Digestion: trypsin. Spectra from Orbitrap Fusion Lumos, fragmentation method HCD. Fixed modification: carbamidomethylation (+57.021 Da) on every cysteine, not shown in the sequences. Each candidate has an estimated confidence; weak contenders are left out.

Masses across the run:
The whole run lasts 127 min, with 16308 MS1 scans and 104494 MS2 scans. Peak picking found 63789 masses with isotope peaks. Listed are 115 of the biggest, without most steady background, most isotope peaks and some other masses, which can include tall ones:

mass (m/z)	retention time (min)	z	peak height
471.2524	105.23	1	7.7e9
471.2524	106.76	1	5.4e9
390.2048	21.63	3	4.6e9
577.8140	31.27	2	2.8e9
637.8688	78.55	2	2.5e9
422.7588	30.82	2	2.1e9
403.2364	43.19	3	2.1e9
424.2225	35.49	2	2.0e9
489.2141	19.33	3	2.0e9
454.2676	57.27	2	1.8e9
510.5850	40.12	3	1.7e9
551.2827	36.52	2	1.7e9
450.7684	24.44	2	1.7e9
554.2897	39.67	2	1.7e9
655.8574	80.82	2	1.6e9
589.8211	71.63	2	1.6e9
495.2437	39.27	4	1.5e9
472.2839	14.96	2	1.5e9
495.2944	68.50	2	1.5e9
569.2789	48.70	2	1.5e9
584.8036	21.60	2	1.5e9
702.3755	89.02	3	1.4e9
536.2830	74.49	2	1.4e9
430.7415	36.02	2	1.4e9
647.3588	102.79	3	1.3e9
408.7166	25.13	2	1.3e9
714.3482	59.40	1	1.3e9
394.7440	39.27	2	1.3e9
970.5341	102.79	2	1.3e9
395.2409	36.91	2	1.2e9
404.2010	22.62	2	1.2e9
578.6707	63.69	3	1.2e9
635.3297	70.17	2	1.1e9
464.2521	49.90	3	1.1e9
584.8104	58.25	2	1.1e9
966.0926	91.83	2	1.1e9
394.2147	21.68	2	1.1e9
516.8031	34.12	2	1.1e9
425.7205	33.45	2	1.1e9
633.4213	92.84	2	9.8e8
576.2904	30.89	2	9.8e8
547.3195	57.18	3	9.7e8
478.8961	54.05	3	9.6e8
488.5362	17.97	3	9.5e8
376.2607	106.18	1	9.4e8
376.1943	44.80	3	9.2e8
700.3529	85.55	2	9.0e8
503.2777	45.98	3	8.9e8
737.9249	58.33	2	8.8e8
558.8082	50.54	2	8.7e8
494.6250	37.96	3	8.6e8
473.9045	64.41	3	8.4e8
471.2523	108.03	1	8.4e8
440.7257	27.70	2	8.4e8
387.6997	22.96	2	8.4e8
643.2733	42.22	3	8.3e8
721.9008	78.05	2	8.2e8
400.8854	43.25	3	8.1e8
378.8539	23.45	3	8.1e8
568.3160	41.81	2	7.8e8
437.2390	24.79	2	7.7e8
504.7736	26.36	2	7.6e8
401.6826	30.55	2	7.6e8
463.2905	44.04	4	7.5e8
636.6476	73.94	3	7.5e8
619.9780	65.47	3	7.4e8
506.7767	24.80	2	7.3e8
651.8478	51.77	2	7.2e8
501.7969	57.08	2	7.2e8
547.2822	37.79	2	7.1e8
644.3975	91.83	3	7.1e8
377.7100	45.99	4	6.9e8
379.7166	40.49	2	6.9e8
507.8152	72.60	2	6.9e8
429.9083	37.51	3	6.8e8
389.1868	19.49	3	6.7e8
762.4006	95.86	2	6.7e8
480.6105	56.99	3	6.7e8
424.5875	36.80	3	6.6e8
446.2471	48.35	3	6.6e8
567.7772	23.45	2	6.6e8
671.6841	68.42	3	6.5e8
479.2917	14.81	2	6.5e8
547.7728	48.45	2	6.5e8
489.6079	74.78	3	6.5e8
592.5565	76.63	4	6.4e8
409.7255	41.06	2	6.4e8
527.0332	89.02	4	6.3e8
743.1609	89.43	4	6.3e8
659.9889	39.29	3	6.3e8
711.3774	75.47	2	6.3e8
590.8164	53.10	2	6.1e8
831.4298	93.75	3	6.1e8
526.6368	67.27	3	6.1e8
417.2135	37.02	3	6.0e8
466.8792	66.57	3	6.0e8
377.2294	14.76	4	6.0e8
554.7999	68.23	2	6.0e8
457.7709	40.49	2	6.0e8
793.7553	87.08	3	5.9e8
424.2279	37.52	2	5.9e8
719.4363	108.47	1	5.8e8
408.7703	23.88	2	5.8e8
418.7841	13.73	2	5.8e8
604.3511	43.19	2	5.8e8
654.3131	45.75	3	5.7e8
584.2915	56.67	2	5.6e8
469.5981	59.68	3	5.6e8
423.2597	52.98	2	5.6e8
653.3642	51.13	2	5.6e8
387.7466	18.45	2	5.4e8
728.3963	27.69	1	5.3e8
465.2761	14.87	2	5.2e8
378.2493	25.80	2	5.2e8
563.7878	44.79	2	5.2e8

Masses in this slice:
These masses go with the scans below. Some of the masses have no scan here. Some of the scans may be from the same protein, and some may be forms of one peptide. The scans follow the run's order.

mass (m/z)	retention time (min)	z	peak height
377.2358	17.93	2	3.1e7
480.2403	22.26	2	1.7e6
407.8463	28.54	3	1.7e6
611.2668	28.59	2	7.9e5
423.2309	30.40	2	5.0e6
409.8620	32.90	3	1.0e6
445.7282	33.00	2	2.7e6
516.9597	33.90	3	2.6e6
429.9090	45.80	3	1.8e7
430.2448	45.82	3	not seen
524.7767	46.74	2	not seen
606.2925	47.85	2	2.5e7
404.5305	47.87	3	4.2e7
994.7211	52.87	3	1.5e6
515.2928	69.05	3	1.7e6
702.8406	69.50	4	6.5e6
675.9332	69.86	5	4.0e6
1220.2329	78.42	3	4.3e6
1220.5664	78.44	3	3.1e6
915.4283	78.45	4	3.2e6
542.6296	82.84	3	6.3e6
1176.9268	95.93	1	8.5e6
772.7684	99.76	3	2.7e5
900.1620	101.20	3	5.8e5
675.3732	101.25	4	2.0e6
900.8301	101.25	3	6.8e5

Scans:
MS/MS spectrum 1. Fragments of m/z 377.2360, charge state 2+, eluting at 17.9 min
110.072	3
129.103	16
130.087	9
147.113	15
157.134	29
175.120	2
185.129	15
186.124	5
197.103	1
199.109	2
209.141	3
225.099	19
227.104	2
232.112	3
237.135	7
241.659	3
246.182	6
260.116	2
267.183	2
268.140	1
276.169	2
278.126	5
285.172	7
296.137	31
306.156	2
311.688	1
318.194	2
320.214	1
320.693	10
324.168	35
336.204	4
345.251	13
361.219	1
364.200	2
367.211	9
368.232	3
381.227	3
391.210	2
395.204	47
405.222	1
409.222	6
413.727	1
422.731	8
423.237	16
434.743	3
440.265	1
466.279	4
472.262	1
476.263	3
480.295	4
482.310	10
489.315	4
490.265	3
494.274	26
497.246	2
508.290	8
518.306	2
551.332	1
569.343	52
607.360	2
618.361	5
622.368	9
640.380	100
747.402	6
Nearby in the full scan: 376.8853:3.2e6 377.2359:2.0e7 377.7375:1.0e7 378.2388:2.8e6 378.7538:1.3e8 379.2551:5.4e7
Candidate peptides:
1. IASHVVK, 0.99
Marked peaks:
mz,ion
110.07,immonium H
129.10,y1-H2O+
130.09,y1-NH3+
147.11,y1+
157.13,a2+
185.13,b2+
197.10,SH-CO internal
209.14,HV-CO internal
225.10,SH internal
237.14,HV internal
241.66,y4++
246.18,y2+
276.17,y5-H2O++
278.13,ASH-H2O internal
285.17,y5++
296.14,ASH internal
306.16,SHV-H2O internal
311.69,y6-H2O++
320.69,y6++
324.17,SHV internal
336.20,HVV internal
345.25,y3+
368.23,precursor-H2O++
381.23,a4+
391.21,b4-H2O+
395.20,ASHV internal
409.22,b4+
423.24,SHVV internal
480.30,a5+
482.31,y4+
508.29,b5+
551.33,y5-H2O+
569.34,y5+
607.36,b6+
622.37,y6-H2O+
640.38,y6+

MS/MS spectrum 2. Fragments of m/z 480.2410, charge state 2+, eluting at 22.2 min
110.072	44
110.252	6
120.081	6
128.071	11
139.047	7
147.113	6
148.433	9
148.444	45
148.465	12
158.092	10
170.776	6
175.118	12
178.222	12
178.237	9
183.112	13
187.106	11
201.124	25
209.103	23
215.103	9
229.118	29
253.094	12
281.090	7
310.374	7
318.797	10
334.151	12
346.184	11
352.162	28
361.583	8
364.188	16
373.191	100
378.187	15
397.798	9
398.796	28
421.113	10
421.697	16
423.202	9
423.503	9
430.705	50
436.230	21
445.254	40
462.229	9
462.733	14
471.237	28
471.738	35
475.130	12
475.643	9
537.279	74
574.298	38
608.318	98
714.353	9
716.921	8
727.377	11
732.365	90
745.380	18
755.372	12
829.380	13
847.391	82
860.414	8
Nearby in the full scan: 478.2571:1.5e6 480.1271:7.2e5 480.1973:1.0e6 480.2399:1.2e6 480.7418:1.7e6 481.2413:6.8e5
Candidate peptides:
1. VDHATGFGR, 0.99
Marked peaks:
mz,ion
110.07,immonium H
120.08,immonium F
158.09,y1-NH3+
175.12,y1+
187.11,a2+
209.10,HA internal
215.10,b2+
253.09,DH internal
334.15,b3-H2O+
352.16,b3+
364.19,y7-H2O++
373.19,y7++
421.70,y8-H2O++
423.20,b4+
430.71,y8++
436.23,y4+
471.24,precursor-H2O++
537.28,y5+
608.32,y6+
727.38,y7-H2O+
745.38,y7+
860.41,y8+
Likely co-fragmented peptide: LDGTEVNGR (2+, m/z 480.74): b2+ 229.12, y3+ 346.18, y4+ 445.25, y5+ 574.30, y7+ 732.37, y8+ 847.39

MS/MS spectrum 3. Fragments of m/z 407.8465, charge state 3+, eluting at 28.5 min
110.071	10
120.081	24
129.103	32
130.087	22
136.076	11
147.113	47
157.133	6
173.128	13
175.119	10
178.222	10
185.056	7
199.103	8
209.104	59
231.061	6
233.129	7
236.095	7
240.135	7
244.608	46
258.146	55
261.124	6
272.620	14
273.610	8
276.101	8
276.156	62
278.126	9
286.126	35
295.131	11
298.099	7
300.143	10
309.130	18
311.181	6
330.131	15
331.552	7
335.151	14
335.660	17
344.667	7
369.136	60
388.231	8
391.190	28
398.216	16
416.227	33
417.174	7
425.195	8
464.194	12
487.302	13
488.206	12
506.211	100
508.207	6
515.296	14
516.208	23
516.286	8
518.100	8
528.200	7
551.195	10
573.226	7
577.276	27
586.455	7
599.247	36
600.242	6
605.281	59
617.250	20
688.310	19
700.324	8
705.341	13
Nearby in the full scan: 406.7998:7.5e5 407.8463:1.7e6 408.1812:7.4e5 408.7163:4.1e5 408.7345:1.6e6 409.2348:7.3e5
Candidate peptides:
1. AHCFTVDDEK, 0.99
Marked peaks:
mz,ion
110.07,immonium H
120.08,immonium F
129.10,y1-H2O+
130.09,y1-NH3+
147.11,y1+
209.10,b2+
231.06,DD internal
258.15,y2-H2O+
276.16,y2+
298.10,HC internal
309.13,b5++
330.13,VDD internal
344.67,y6-H2O++
369.14,b3+
488.21,y4-H2O+
506.21,y4+
516.21,b4+
599.25,b5-H2O+
605.28,y5+
617.25,b5+

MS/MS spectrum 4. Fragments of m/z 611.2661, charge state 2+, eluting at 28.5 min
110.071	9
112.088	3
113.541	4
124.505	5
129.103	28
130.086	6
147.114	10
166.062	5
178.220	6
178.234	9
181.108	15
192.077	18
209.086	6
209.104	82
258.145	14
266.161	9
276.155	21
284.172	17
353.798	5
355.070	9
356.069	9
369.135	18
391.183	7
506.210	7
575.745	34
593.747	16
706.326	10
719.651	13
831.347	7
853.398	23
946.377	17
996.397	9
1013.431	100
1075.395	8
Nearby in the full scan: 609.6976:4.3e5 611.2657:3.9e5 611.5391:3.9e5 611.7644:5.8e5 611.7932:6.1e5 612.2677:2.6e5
Same neutral mass as scan 3, in a different charge state and at about the same time. Recurring here: that scan's b2+, b3+, y1+, y2+ and y4+.
Candidate peptides:
1. AHCFTVDDEK, 0.99
Marked peaks:
mz,ion
110.07,immonium H
129.10,y1-H2O+
130.09,y1-NH3+
147.11,y1+
181.11,a2+
209.10,b2+
258.15,y2-H2O+
276.16,y2+
369.14,b3+
391.18,y3+
506.21,y4+
575.75,y9++
706.33,y6+
831.35,b7+
853.40,y7+
946.38,b8+
996.40,y8-NH3+
1013.43,y8+

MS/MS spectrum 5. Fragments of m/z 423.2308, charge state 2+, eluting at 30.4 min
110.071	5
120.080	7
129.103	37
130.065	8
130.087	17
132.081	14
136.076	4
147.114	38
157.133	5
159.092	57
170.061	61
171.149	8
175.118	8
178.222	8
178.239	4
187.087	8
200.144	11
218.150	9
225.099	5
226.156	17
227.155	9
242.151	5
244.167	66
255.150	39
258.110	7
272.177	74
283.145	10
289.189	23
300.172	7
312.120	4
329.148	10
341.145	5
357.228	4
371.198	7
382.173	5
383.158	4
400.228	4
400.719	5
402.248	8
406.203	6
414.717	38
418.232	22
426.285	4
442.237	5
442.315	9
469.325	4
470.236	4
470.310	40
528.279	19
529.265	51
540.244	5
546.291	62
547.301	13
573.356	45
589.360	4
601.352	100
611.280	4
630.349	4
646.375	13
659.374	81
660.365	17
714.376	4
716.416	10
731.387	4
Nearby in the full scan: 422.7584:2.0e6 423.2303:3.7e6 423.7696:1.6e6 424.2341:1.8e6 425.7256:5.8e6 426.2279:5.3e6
Candidate peptides:
1. WIQEAAK, 0.99
Marked peaks:
mz,ion
129.10,y1-H2O+
130.09,y1-NH3+
147.11,y1+
159.09,immonium W
218.15,y2+
242.15,IQ internal
258.11,QE internal
272.18,a2+
289.19,y3+
300.17,b2+
329.15,QEA internal
414.72,precursor-NH3++
418.23,y4+
528.28,y5-H2O+
529.27,y5-NH3+
540.24,b4-NH3+
546.29,y5+
611.28,b5-NH3+
659.37,y6+

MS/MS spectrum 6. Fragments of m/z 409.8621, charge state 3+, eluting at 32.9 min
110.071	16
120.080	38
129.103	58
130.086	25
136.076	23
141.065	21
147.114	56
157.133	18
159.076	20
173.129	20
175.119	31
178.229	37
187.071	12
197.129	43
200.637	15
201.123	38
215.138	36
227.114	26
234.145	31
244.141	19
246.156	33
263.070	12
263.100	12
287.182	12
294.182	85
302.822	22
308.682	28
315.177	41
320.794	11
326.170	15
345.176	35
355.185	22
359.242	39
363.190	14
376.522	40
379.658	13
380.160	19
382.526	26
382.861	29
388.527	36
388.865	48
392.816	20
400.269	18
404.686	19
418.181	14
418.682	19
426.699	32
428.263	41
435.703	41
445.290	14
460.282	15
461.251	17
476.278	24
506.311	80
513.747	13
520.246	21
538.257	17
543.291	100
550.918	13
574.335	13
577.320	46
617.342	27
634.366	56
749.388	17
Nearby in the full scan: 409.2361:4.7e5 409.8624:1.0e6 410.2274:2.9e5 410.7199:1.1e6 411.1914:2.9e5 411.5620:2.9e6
Candidate peptides:
1. SRALDM(+15.99)EDFK, 0.99
Marked peaks:
mz,ion
120.08,immonium F
129.10,y1-H2O+
130.09,y1-NH3+
147.11,y1+
227.11,b2-NH3+
244.14,b2+
287.18,a3+
294.18,y2+
315.18,b3+
388.53,precursor-CH4SO+++
388.87,precursor-CH4SO+++ isotope
400.27,a4+
428.26,b4+
520.25,y4-H2O+
538.26,y4+
543.29,b5+

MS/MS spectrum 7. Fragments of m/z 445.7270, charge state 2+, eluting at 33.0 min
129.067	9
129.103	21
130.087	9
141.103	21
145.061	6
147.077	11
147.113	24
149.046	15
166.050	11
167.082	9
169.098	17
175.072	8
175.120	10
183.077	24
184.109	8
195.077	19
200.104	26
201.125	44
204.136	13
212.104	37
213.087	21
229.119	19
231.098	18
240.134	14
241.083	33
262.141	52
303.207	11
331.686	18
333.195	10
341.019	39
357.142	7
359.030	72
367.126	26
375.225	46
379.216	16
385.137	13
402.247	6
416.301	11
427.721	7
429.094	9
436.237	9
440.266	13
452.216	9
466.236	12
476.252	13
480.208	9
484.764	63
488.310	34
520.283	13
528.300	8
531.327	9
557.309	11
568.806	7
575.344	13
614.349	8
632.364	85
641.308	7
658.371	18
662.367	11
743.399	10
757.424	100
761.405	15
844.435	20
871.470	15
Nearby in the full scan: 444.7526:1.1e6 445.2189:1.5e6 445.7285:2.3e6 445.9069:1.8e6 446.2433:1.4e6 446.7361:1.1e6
Candidate peptides:
1. EEGSLLDK, 0.99
Marked peaks:
mz,ion
129.10,y1-H2O+
130.09,y1-NH3+
147.11,y1+
231.10,a2+
241.08,b2-H2O+
262.14,y2+
375.23,y3+
385.14,b4-H2O+
488.31,y4+
575.34,y5+
614.35,y6-H2O+
632.36,y6+
743.40,y7-H2O+
761.41,y7+

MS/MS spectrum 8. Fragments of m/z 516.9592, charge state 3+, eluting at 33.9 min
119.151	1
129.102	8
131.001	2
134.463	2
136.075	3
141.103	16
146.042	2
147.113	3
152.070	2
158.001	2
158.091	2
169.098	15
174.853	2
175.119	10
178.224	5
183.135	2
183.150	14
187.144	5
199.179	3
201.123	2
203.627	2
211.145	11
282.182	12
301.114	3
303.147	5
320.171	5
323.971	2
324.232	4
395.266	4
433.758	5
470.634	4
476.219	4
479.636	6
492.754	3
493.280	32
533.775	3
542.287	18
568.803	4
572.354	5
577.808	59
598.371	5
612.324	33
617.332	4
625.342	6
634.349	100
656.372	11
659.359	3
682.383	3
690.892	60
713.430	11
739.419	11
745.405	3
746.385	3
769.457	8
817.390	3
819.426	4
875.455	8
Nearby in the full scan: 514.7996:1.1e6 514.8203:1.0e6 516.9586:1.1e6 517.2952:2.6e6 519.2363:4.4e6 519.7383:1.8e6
Candidate peptides:
1. APIIAVTRN(+0.98)HQTAR, 0.95
Marked peaks:
mz,ion
141.10,a2+
158.09,y1-NH3+
169.10,b2+
175.12,y1+
183.15,PI-CO internal
201.12,VT internal
211.15,PI internal
282.18,b3+
324.23,PII internal
395.27,b4+
492.75,y8++
493.28,y13+++
533.78,y9-NH3++
542.29,y9++
568.80,y10-H2O++
577.81,y10++
612.32,y5+
625.34,y11-H2O++
634.35,y11++
682.38,y12-NH3++
690.89,y12++
739.42,y13++

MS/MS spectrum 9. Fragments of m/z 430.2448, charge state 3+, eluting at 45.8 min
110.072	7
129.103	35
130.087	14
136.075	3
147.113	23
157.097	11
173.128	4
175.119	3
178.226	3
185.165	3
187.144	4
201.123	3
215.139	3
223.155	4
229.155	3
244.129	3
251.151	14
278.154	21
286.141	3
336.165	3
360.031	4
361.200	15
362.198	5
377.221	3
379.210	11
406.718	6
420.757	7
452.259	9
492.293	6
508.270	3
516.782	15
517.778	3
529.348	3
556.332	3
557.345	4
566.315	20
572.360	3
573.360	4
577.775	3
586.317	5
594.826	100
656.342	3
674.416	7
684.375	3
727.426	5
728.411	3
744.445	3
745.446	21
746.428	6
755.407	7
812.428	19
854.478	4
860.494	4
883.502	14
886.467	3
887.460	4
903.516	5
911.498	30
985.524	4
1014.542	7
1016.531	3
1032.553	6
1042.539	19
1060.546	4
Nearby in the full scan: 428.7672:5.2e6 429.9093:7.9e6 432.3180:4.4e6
Candidate peptides:
1. VGVELREQVMK isolated at M+1, 0.99
Marked peaks:
mz,ion
129.10,a2+
130.09,y1-NH3+
147.11,y1+
157.10,b2+
278.15,y2+
286.14,GVE internal
377.22,y3+
452.26,y7++
508.27,y8-NH3++
516.78,y8++
566.32,y9++
586.32,y10-NH3++
594.83,y10++
883.50,a8+
903.52,y7+
911.50,b8+
1014.54,y8-H2O+
1032.55,y8+

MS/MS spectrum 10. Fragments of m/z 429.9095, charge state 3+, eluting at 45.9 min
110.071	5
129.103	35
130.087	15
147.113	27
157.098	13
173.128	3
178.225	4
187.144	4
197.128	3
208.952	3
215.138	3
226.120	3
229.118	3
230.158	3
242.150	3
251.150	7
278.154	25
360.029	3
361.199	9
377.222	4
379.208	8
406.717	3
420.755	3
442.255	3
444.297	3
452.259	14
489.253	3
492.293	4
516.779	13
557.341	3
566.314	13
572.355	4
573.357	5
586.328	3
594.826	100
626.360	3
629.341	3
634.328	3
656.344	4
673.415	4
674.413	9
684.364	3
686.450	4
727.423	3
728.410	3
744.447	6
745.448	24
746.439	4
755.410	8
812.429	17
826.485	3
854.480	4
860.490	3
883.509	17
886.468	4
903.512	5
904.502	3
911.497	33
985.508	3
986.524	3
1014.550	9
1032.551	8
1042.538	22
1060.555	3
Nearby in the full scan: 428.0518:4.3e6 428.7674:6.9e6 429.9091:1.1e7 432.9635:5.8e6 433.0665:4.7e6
Candidate peptides:
1. VGVELREQVMK, 0.99
Marked peaks:
mz,ion
129.10,a2+
130.09,y1-NH3+
147.11,y1+
157.10,b2+
229.12,VE internal
278.15,y2+
377.22,y3+
452.26,y7++
516.78,y8++
566.31,y9++
594.83,y10++
634.33,y5+
903.51,y7+
911.50,b8+
1014.55,y8-H2O+
1032.55,y8+

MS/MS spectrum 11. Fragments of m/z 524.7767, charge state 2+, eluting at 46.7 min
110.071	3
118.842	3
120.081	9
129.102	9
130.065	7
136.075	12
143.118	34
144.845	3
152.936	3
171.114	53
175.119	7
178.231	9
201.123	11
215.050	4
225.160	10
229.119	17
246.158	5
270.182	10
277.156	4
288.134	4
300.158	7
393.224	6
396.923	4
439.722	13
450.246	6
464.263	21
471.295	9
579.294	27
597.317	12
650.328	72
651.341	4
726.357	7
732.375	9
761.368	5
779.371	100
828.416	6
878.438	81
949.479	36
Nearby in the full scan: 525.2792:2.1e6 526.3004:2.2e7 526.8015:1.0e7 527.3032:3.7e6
Candidate peptides:
1. VAVEADAFAR, 0.99
Marked peaks:
mz,ion
120.08,immonium F
143.12,a2+
171.11,b2+
175.12,y1+
201.12,VE-CO internal
229.12,VE internal
246.16,y2+
270.18,b3+
300.16,AVE internal
393.22,y3+
439.72,y8++
464.26,y4+
579.29,y5+
650.33,y6+
761.37,y7-H2O+
779.37,y7+
878.44,y8+
949.48,y9+

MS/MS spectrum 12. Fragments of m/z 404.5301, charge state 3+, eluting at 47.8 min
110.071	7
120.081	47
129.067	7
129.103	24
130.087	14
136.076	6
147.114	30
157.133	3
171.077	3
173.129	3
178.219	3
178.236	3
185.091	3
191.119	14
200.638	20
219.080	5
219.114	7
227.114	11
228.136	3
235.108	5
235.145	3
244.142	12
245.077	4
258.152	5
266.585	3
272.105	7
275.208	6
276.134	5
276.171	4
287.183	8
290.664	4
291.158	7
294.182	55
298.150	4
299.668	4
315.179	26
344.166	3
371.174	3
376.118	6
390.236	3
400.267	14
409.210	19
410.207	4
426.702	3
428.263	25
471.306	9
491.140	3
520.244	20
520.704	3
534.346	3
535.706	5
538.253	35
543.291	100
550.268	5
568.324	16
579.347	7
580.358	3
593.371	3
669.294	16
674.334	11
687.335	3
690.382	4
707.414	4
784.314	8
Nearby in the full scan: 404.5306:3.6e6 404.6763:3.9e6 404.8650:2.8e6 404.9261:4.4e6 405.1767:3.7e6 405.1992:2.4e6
Compared with scan 6, the neutral mass is about 16.00 Da lighter. The peaks in common include scan 6's b2+, b3+, b4+, b5+, y1+, y2+ and y4+.
Candidate peptides:
1. SRALDMEDFK, 0.99
Marked peaks:
mz,ion
120.08,immonium F
129.10,y1-H2O+
130.09,y1-NH3+
147.11,y1+
227.11,b2-NH3+
244.14,b2+
245.08,ED internal
276.17,y2-H2O+
287.18,a3+
294.18,y2+
298.15,b3-NH3+
315.18,b3+
376.12,DME internal
400.27,a4+
409.21,y3+
428.26,b4+
520.24,y4-H2O+
538.25,y4+
543.29,b5+
669.29,y5+
674.33,b6+
784.31,y6+

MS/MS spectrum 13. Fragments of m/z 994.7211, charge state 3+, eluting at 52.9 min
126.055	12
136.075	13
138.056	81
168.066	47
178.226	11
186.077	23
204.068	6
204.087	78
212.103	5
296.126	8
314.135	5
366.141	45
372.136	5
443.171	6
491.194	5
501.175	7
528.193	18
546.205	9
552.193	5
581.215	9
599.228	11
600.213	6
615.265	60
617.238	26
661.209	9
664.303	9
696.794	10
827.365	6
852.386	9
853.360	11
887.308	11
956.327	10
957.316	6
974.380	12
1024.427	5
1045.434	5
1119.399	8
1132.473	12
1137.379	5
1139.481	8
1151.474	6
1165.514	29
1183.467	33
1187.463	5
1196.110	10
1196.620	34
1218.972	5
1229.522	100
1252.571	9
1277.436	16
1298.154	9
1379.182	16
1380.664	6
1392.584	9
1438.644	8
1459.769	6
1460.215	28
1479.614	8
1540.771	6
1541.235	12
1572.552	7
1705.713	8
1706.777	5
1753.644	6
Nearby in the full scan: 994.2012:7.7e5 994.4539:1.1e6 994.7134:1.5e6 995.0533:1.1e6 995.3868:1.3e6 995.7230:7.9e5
Candidate peptides:
1. SSPNCAPECNCPESYPSAM(+15.99)YCDELK, 0.90
Marked peaks:
mz,ion
136.08,immonium Y
296.13,PES-H2O internal
314.14,PES internal
372.14,PNC internal
443.17,PNCA internal
501.18,PECN internal
528.19,b5-H2O+
546.21,b5+
599.23,b6-H2O+
600.21,b6-NH3+
615.27,y10++
617.24,b6+
661.21,PECNC internal
664.30,y5+
696.79,y11++
827.37,y6+
853.36,y14++
1045.43,y8+
1132.47,y9+
1183.47,y19++
1218.97,y20++
1229.52,y10+
1277.44,b11+
1392.58,y11+
1479.61,y12+
1572.55,b14-H2O+
1705.71,y14+
1753.64,b15+

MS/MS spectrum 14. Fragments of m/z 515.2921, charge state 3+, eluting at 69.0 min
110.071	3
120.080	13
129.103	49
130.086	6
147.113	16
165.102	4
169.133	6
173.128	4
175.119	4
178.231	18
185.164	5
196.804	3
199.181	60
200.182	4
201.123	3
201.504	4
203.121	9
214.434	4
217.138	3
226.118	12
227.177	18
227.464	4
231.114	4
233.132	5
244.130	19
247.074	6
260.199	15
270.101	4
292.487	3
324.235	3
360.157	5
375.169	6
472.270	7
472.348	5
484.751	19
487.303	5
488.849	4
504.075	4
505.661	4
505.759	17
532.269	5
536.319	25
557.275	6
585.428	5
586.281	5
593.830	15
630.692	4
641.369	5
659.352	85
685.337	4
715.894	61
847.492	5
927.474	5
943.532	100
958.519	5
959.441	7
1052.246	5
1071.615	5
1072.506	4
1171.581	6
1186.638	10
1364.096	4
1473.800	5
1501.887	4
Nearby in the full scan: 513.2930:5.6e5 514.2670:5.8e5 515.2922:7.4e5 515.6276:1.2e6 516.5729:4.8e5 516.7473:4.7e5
Candidate peptides:
1. ILMDKPEMNIVLK, 0.99
Marked peaks:
mz,ion
129.10,y1-H2O+
130.09,y1-NH3+
147.11,y1+
199.18,a2+
227.18,b2+
244.13,DK internal
247.07,MD internal
260.20,y2+
360.16,LMD internal
375.17,MDK internal
472.27,y8++
472.35,y4+
536.32,y9++
593.83,y10++
659.35,y11++
715.89,y12++
943.53,y8+
1071.62,y9+
1072.51,b9+

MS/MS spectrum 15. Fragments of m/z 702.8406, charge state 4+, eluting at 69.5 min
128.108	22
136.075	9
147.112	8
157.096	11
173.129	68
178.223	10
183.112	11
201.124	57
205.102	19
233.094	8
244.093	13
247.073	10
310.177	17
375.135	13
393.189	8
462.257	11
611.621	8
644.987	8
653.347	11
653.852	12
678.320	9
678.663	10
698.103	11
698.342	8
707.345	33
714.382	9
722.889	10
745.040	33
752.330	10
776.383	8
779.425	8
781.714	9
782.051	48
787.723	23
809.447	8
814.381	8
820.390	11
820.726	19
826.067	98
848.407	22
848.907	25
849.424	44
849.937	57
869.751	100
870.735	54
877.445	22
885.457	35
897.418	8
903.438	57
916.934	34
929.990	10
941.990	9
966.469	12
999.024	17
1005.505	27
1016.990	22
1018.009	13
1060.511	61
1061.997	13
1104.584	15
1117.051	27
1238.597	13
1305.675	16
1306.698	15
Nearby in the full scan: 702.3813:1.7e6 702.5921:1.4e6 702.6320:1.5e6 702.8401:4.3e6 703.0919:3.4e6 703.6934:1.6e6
Candidate peptides:
1. VTMDQLSTVHHEMGHVQYYLQYK isolated at M+1, 0.99
Marked peaks:
mz,ion
136.08,immonium Y
147.11,y1+
173.13,a2+
183.11,b2-H2O+
201.12,b2+
205.10,TM-CO internal
233.09,TM internal
244.09,DQ internal
247.07,MD internal
310.18,y2+
375.14,MDQ internal
611.62,y14+++
678.32,y16+++
698.34,precursor-NH3++++
707.35,y17+++
714.38,y5+
745.04,y18+++
787.72,y19+++
826.07,y20+++
848.41,y13++
848.91,y13++ isotope
869.75,y21+++
877.45,y6+
903.44,y22+++
916.93,y14++
966.47,y15++
1005.51,y7+
1016.99,y16++
1060.51,y17++
1104.58,y8+
1117.05,y18++
1238.60,y20++

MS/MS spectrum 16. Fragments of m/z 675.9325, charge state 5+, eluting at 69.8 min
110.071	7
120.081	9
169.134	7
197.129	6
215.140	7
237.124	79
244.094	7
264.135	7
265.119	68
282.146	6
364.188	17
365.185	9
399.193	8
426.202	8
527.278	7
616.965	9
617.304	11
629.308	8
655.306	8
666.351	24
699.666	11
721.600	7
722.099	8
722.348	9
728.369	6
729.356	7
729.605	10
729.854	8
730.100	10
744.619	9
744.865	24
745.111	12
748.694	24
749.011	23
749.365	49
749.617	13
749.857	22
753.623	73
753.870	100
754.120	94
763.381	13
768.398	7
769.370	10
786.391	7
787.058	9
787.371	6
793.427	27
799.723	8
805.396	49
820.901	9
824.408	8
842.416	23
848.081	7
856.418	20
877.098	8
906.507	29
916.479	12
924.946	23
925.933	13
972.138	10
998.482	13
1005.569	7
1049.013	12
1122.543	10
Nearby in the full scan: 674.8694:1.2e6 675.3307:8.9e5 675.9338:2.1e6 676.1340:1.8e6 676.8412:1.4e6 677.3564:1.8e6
Candidate peptides:
1. TYVPPSTSQGLFTFHADLCQAHNEELQRK isolated at M+1, 0.95
Marked peaks:
mz,ion
110.07,immonium H
120.08,immonium F
237.12,a2+
264.14,PPS-H2O internal
265.12,b2+
282.15,PPS internal
364.19,b3+
527.28,y8++
616.97,y15+++
617.30,y15+++ isotope
699.67,y17+++
728.37,b7-H2O+
748.69,y18+++
763.38,y12++
786.39,y19+++
805.40,y20+++
820.90,y13++
848.08,y21+++
856.42,y14++
877.10,y22+++
916.48,y7+
924.95,y15++
972.14,y25+++
998.48,y16++
1049.01,y17++
1122.54,y18++

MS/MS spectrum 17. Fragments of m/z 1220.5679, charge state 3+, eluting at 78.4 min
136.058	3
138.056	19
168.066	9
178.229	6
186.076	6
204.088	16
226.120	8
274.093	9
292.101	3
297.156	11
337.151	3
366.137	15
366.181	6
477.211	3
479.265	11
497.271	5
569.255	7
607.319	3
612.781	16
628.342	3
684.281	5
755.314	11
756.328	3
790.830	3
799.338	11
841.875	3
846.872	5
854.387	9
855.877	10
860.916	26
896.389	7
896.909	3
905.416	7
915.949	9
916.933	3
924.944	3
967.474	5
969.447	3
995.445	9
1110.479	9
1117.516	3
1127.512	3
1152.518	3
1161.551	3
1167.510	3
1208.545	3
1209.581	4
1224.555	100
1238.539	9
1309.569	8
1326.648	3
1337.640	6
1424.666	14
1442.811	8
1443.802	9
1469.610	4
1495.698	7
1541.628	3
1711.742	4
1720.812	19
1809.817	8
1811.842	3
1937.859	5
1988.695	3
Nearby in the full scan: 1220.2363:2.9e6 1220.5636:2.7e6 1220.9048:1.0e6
Candidate peptides:
1. LDHGQDTEVDGAACAGLVQPQASIPCIVADCAYR isolated at M+2, 0.99
Marked peaks:
mz,ion
226.12,QP internal
297.16,PQA internal
366.18,b3+
497.27,PQASI internal
569.26,y4+
612.78,y10++
684.28,y5+
755.31,y6+
790.83,b16-NH3++
799.34,b16++
846.87,b17-H2O++
854.39,y7+
855.88,b17++
860.92,y15++
896.39,b8+
896.91,b18-NH3++
905.42,b18++
915.95,y16-H2O++
924.94,y16++
967.47,y8+
969.45,b19++
995.45,b9+
1110.48,b10+
1117.52,b22++
1127.51,y9+
1152.52,b23-NH3++
1167.51,b11+
1208.55,b24-H2O++
1224.56,y10+
1238.54,b12+
1309.57,b13+
1337.64,y11+
1424.67,y12+
1469.61,b14+
1495.70,y13+
1720.81,y15+
1809.82,b18+
1937.86,b19+

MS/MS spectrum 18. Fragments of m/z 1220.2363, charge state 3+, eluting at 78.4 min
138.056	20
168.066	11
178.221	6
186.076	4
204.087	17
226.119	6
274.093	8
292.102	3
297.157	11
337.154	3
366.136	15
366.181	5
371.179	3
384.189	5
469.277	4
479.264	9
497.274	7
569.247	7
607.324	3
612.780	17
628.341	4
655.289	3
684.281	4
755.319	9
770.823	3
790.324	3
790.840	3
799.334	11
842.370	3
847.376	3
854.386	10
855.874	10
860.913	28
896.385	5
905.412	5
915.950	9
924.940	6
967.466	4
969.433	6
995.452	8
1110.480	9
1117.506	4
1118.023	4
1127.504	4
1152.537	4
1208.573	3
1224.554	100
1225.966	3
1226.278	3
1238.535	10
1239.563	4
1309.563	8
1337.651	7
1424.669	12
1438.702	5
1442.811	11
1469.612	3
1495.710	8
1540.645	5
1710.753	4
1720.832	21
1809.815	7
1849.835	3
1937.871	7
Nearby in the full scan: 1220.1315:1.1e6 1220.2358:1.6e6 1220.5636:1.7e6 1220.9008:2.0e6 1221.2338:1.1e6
Candidate peptides:
1. LDHGQDTEVDGAACAGLVQPQASIPCIVADCAYR isolated at M+1, 0.99
Marked peaks:
mz,ion
226.12,QP internal
297.16,PQA internal
366.18,b3+
371.18,IPC internal
384.19,PQAS internal
497.27,PQASI internal
569.25,y4+
612.78,y10++
655.29,b13++
684.28,y5+
755.32,y6+
770.82,b15++
790.32,b16-H2O++
799.33,b16++
847.38,b17-NH3++
854.39,y7+
855.87,b17++
860.91,y15++
896.39,b8+
905.41,b18++
915.95,y16-H2O++
924.94,y16++
967.47,y8+
969.43,b19++
995.45,b9+
1110.48,b10+
1117.51,b22++
1127.50,y9+
1208.57,b24-H2O++
1224.55,y10+
1238.54,b12+
1309.56,b13+
1337.65,y11+
1424.67,y12+
1469.61,b14+
1495.71,y13+
1540.65,b15+
1710.75,b17+
1720.83,y15+
1809.82,b18+
1937.87,b19+

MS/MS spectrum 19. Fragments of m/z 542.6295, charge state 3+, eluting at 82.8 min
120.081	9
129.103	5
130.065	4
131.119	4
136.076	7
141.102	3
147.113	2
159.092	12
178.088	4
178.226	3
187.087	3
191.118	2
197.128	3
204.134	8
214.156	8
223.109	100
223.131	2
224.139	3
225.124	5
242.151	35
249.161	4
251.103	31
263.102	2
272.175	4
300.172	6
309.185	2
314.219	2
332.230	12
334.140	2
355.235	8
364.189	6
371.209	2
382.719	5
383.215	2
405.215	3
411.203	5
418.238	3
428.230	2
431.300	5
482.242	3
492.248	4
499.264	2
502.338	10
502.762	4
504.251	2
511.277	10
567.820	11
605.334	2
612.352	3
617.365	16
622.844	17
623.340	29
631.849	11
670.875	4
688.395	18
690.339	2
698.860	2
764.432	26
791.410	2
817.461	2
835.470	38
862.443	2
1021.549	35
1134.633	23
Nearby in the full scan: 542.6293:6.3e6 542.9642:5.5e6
Candidate peptides:
1. SYIQLWAFDAVKGK, 0.99
Marked peaks:
mz,ion
120.08,immonium F
129.10,y1-H2O+
136.08,immonium Y
147.11,y1+
159.09,immonium W
204.13,y2+
214.16,IQ-CO internal
223.11,a2+
242.15,IQ internal
251.10,b2+
263.10,FD internal
272.18,LW-CO internal
300.17,LW internal
309.19,y6++
314.22,y3-H2O+
332.23,y3+
334.14,AFD internal
355.24,IQL internal
364.19,b3+
371.21,LWA internal
382.72,y7++
405.22,YIQ internal
418.24,y8++
428.23,QLW internal
431.30,y4+
492.25,b4+
499.26,QLWA internal
502.34,y5+
502.76,y9-NH3++
511.28,y9++
567.82,y10++
605.33,b5+
617.37,y6+
622.84,y11-H2O++
623.34,y11-NH3++
631.85,y11++
688.40,y12++
764.43,y7+
791.41,b6+
817.46,y8-H2O+
835.47,y8+
862.44,b7+
1021.55,y9+
1134.63,y10+

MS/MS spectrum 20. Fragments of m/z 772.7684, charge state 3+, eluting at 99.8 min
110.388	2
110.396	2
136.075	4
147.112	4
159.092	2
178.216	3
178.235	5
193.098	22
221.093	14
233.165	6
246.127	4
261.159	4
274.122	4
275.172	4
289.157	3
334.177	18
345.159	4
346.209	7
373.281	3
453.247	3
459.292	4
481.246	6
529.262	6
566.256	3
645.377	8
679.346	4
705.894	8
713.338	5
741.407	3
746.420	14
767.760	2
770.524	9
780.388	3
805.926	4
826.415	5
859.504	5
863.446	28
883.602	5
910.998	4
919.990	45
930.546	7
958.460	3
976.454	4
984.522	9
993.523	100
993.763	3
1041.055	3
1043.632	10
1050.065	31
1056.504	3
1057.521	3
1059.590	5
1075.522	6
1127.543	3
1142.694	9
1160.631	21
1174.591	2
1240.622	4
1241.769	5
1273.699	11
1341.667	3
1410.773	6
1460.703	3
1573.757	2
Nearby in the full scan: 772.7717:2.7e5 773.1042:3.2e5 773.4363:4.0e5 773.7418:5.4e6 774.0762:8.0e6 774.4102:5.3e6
Candidate peptides:
1. CLAVGPGGYTVVVCIGQIVLLK, 0.90
Marked peaks:
mz,ion
136.08,immonium Y
147.11,y1+
246.13,a2+
274.12,b2+
345.16,b3+
373.28,y3+
883.60,y8+
976.45,b10+
1043.63,y9+
1057.52,b11-H2O+
1075.52,b11+
1142.69,y10+
1174.59,b12+
1241.77,y11+
Likely co-fragmented peptide: GYIFIDEAHITEALTWLAQK (3+, m/z 773.74): b2+ 221.09, y2+ 275.17, b3+ 334.18, y3+ 346.21, y4+ 459.29, b4+ 481.25, y6+ 746.42, y7+ 859.50, y10+ 1160.63, y12+ 1410.77, b13+ 1460.70

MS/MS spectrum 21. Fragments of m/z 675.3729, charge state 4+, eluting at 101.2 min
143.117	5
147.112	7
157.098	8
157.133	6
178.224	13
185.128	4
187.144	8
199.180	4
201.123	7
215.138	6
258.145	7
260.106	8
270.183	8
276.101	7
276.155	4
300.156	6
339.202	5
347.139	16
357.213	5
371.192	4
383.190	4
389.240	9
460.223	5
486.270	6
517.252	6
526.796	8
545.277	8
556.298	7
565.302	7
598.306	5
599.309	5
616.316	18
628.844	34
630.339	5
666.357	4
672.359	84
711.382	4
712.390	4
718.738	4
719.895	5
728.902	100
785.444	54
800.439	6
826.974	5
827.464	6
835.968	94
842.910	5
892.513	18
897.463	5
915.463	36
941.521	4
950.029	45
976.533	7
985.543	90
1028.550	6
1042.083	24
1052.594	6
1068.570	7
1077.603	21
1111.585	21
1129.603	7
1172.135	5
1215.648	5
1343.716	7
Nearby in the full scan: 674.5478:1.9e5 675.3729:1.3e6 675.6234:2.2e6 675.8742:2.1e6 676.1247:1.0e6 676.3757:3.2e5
Candidate peptides:
1. VGLSGMAIADITLLSGFHALRADLEK, 0.99
Marked peaks:
mz,ion
147.11,y1+
157.10,b2+
157.13,AI-CO internal
185.13,AI internal
187.14,IT-CO internal
201.12,LS internal
215.14,IT internal
258.15,y2-H2O+
260.11,GMA internal
270.18,b3+
276.10,SGM internal
276.16,y2+
300.16,IAD internal
339.20,b4-H2O+
347.14,SGMA internal
357.21,b4+
371.19,AIAD internal
389.24,y3+
486.27,y13+++
526.80,y9++
545.28,b6+
598.31,b7-H2O+
616.32,b7+
628.84,y11++
672.36,y12++
711.38,b8-H2O+
718.74,y20+++
719.90,y13-H2O++
728.90,y13++
785.44,y14++
800.44,b9+
827.46,y7-NH3+
835.97,y15++
892.51,y16++
897.46,b10-H2O+
915.46,b10+
941.52,y17-NH3++
950.03,y17++
976.53,y18-H2O++
985.54,y18++
1028.55,b11+
1042.08,y19++
1052.59,y9+
1077.60,y20++
1111.59,b12-H2O+
1129.60,b12+
1343.72,y12+

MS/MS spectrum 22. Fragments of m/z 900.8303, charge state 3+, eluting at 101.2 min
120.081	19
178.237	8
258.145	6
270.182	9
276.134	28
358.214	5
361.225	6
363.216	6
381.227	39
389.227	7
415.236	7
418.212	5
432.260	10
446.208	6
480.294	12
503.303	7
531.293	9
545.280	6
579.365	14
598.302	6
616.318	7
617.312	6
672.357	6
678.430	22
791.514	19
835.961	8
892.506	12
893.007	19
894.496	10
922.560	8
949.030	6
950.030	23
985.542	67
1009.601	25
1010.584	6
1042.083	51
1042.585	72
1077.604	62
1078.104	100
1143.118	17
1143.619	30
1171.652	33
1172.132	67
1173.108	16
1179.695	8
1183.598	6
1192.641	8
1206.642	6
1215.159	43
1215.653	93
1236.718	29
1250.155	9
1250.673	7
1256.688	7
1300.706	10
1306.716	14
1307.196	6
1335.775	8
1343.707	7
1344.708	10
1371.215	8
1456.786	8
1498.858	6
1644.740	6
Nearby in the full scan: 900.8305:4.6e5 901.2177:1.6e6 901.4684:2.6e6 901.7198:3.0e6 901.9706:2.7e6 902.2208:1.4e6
Candidate peptides:
1. VGLSGMAIADITLLSGFHALRADLEK isolated at M+2, 0.90
Marked peaks:
mz,ion
120.08,immonium F
258.15,y2-H2O+
270.18,b3+
545.28,b6+
598.30,b7-H2O+
616.32,b7+
672.36,y12++
835.96,y15++
892.51,y16++
893.01,y16++ isotope
894.50,precursor-NH3+++
950.03,y17++
985.54,y18++
1042.08,y19++
1042.59,y19++ isotope
1077.60,y20++
1078.10,y20++ isotope
1143.12,y21++
1143.62,y21++ isotope
1171.65,y22++
1206.64,y23-NH3++
1215.16,y23++
1215.65,y23++ isotope
1256.69,y11+
1343.71,y12+
1344.71,y12+ isotope
1456.79,y13+

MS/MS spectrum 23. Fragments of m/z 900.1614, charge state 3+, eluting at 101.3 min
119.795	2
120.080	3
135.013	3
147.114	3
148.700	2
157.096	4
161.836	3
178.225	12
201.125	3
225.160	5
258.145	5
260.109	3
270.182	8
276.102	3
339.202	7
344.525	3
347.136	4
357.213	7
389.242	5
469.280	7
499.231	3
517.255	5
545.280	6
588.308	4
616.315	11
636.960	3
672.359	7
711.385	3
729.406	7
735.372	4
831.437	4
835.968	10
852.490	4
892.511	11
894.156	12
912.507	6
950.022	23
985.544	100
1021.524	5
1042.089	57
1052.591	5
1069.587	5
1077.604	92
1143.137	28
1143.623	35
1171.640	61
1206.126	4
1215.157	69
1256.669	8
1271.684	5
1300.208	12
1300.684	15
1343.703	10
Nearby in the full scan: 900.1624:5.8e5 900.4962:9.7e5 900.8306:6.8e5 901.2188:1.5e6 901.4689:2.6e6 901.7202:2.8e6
Same neutral mass as scan 21, in a different charge state and at about the same time. The peaks in common include that scan's y12+, y12++, y15++, y16++, y17++, y18++, y19++ and y20++.
Candidate peptides:
1. VGLSGMAIADITLLSGFHALRADLEK, 0.99
Marked peaks:
mz,ion
120.08,immonium F
147.11,y1+
157.10,b2+
201.13,LS internal
258.15,y2-H2O+
260.11,GMA internal
270.18,b3+
276.10,SGM internal
339.20,b4-H2O+
357.21,b4+
389.24,y3+
545.28,b6+
616.32,b7+
672.36,y12++
711.39,b8-H2O+
729.41,b8+
835.97,y15++
892.51,y16++
894.16,precursor-H2O+++
950.02,y17++
985.54,y18++
1042.09,y19++
1052.59,y9+
1077.60,y20++
1143.14,y21++
1171.64,y22++
1206.13,y23-H2O++
1215.16,y23++
1256.67,y11+
1271.68,y24++
1300.21,y25++
1343.70,y12+

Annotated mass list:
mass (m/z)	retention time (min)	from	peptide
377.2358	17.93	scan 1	IASHVVK
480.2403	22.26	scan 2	VDHATGFGR
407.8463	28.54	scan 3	AHCFTVDDEK
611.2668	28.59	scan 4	AHCFTVDDEK
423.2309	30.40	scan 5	WIQEAAK
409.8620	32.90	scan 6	SRALDM(+15.99)EDFK
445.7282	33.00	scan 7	EEGSLLDK
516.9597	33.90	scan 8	APIIAVTRN(+0.98)HQTAR
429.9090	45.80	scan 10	VGVELREQVMK
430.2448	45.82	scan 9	VGVELREQVMK isolated at M+1
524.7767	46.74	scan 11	VAVEADAFAR
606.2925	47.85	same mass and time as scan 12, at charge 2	SRALDMEDFK
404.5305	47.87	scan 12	SRALDMEDFK
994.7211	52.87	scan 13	SSPNCAPECNCPESYPSAM(+15.99)YCDELK
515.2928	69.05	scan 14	ILMDKPEMNIVLK
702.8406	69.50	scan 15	VTMDQLSTVHHEMGHVQYYLQYK isolated at M+1
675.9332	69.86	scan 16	TYVPPSTSQGLFTFHADLCQAHNEELQRK isolated at M+1
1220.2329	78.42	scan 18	LDHGQDTEVDGAACAGLVQPQASIPCIVADCAYR isolated at M+1
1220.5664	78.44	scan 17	LDHGQDTEVDGAACAGLVQPQASIPCIVADCAYR isolated at M+2
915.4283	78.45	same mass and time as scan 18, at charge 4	LDHGQDTEVDGAACAGLVQPQASIPCIVADCAYR isolated at M+1
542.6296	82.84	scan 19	SYIQLWAFDAVKGK
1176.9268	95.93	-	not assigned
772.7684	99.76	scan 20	CLAVGPGGYTVVVCIGQIVLLK
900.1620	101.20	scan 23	VGLSGMAIADITLLSGFHALRADLEK
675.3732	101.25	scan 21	VGLSGMAIADITLLSGFHALRADLEK
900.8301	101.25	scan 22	VGLSGMAIADITLLSGFHALRADLEK isolated at M+2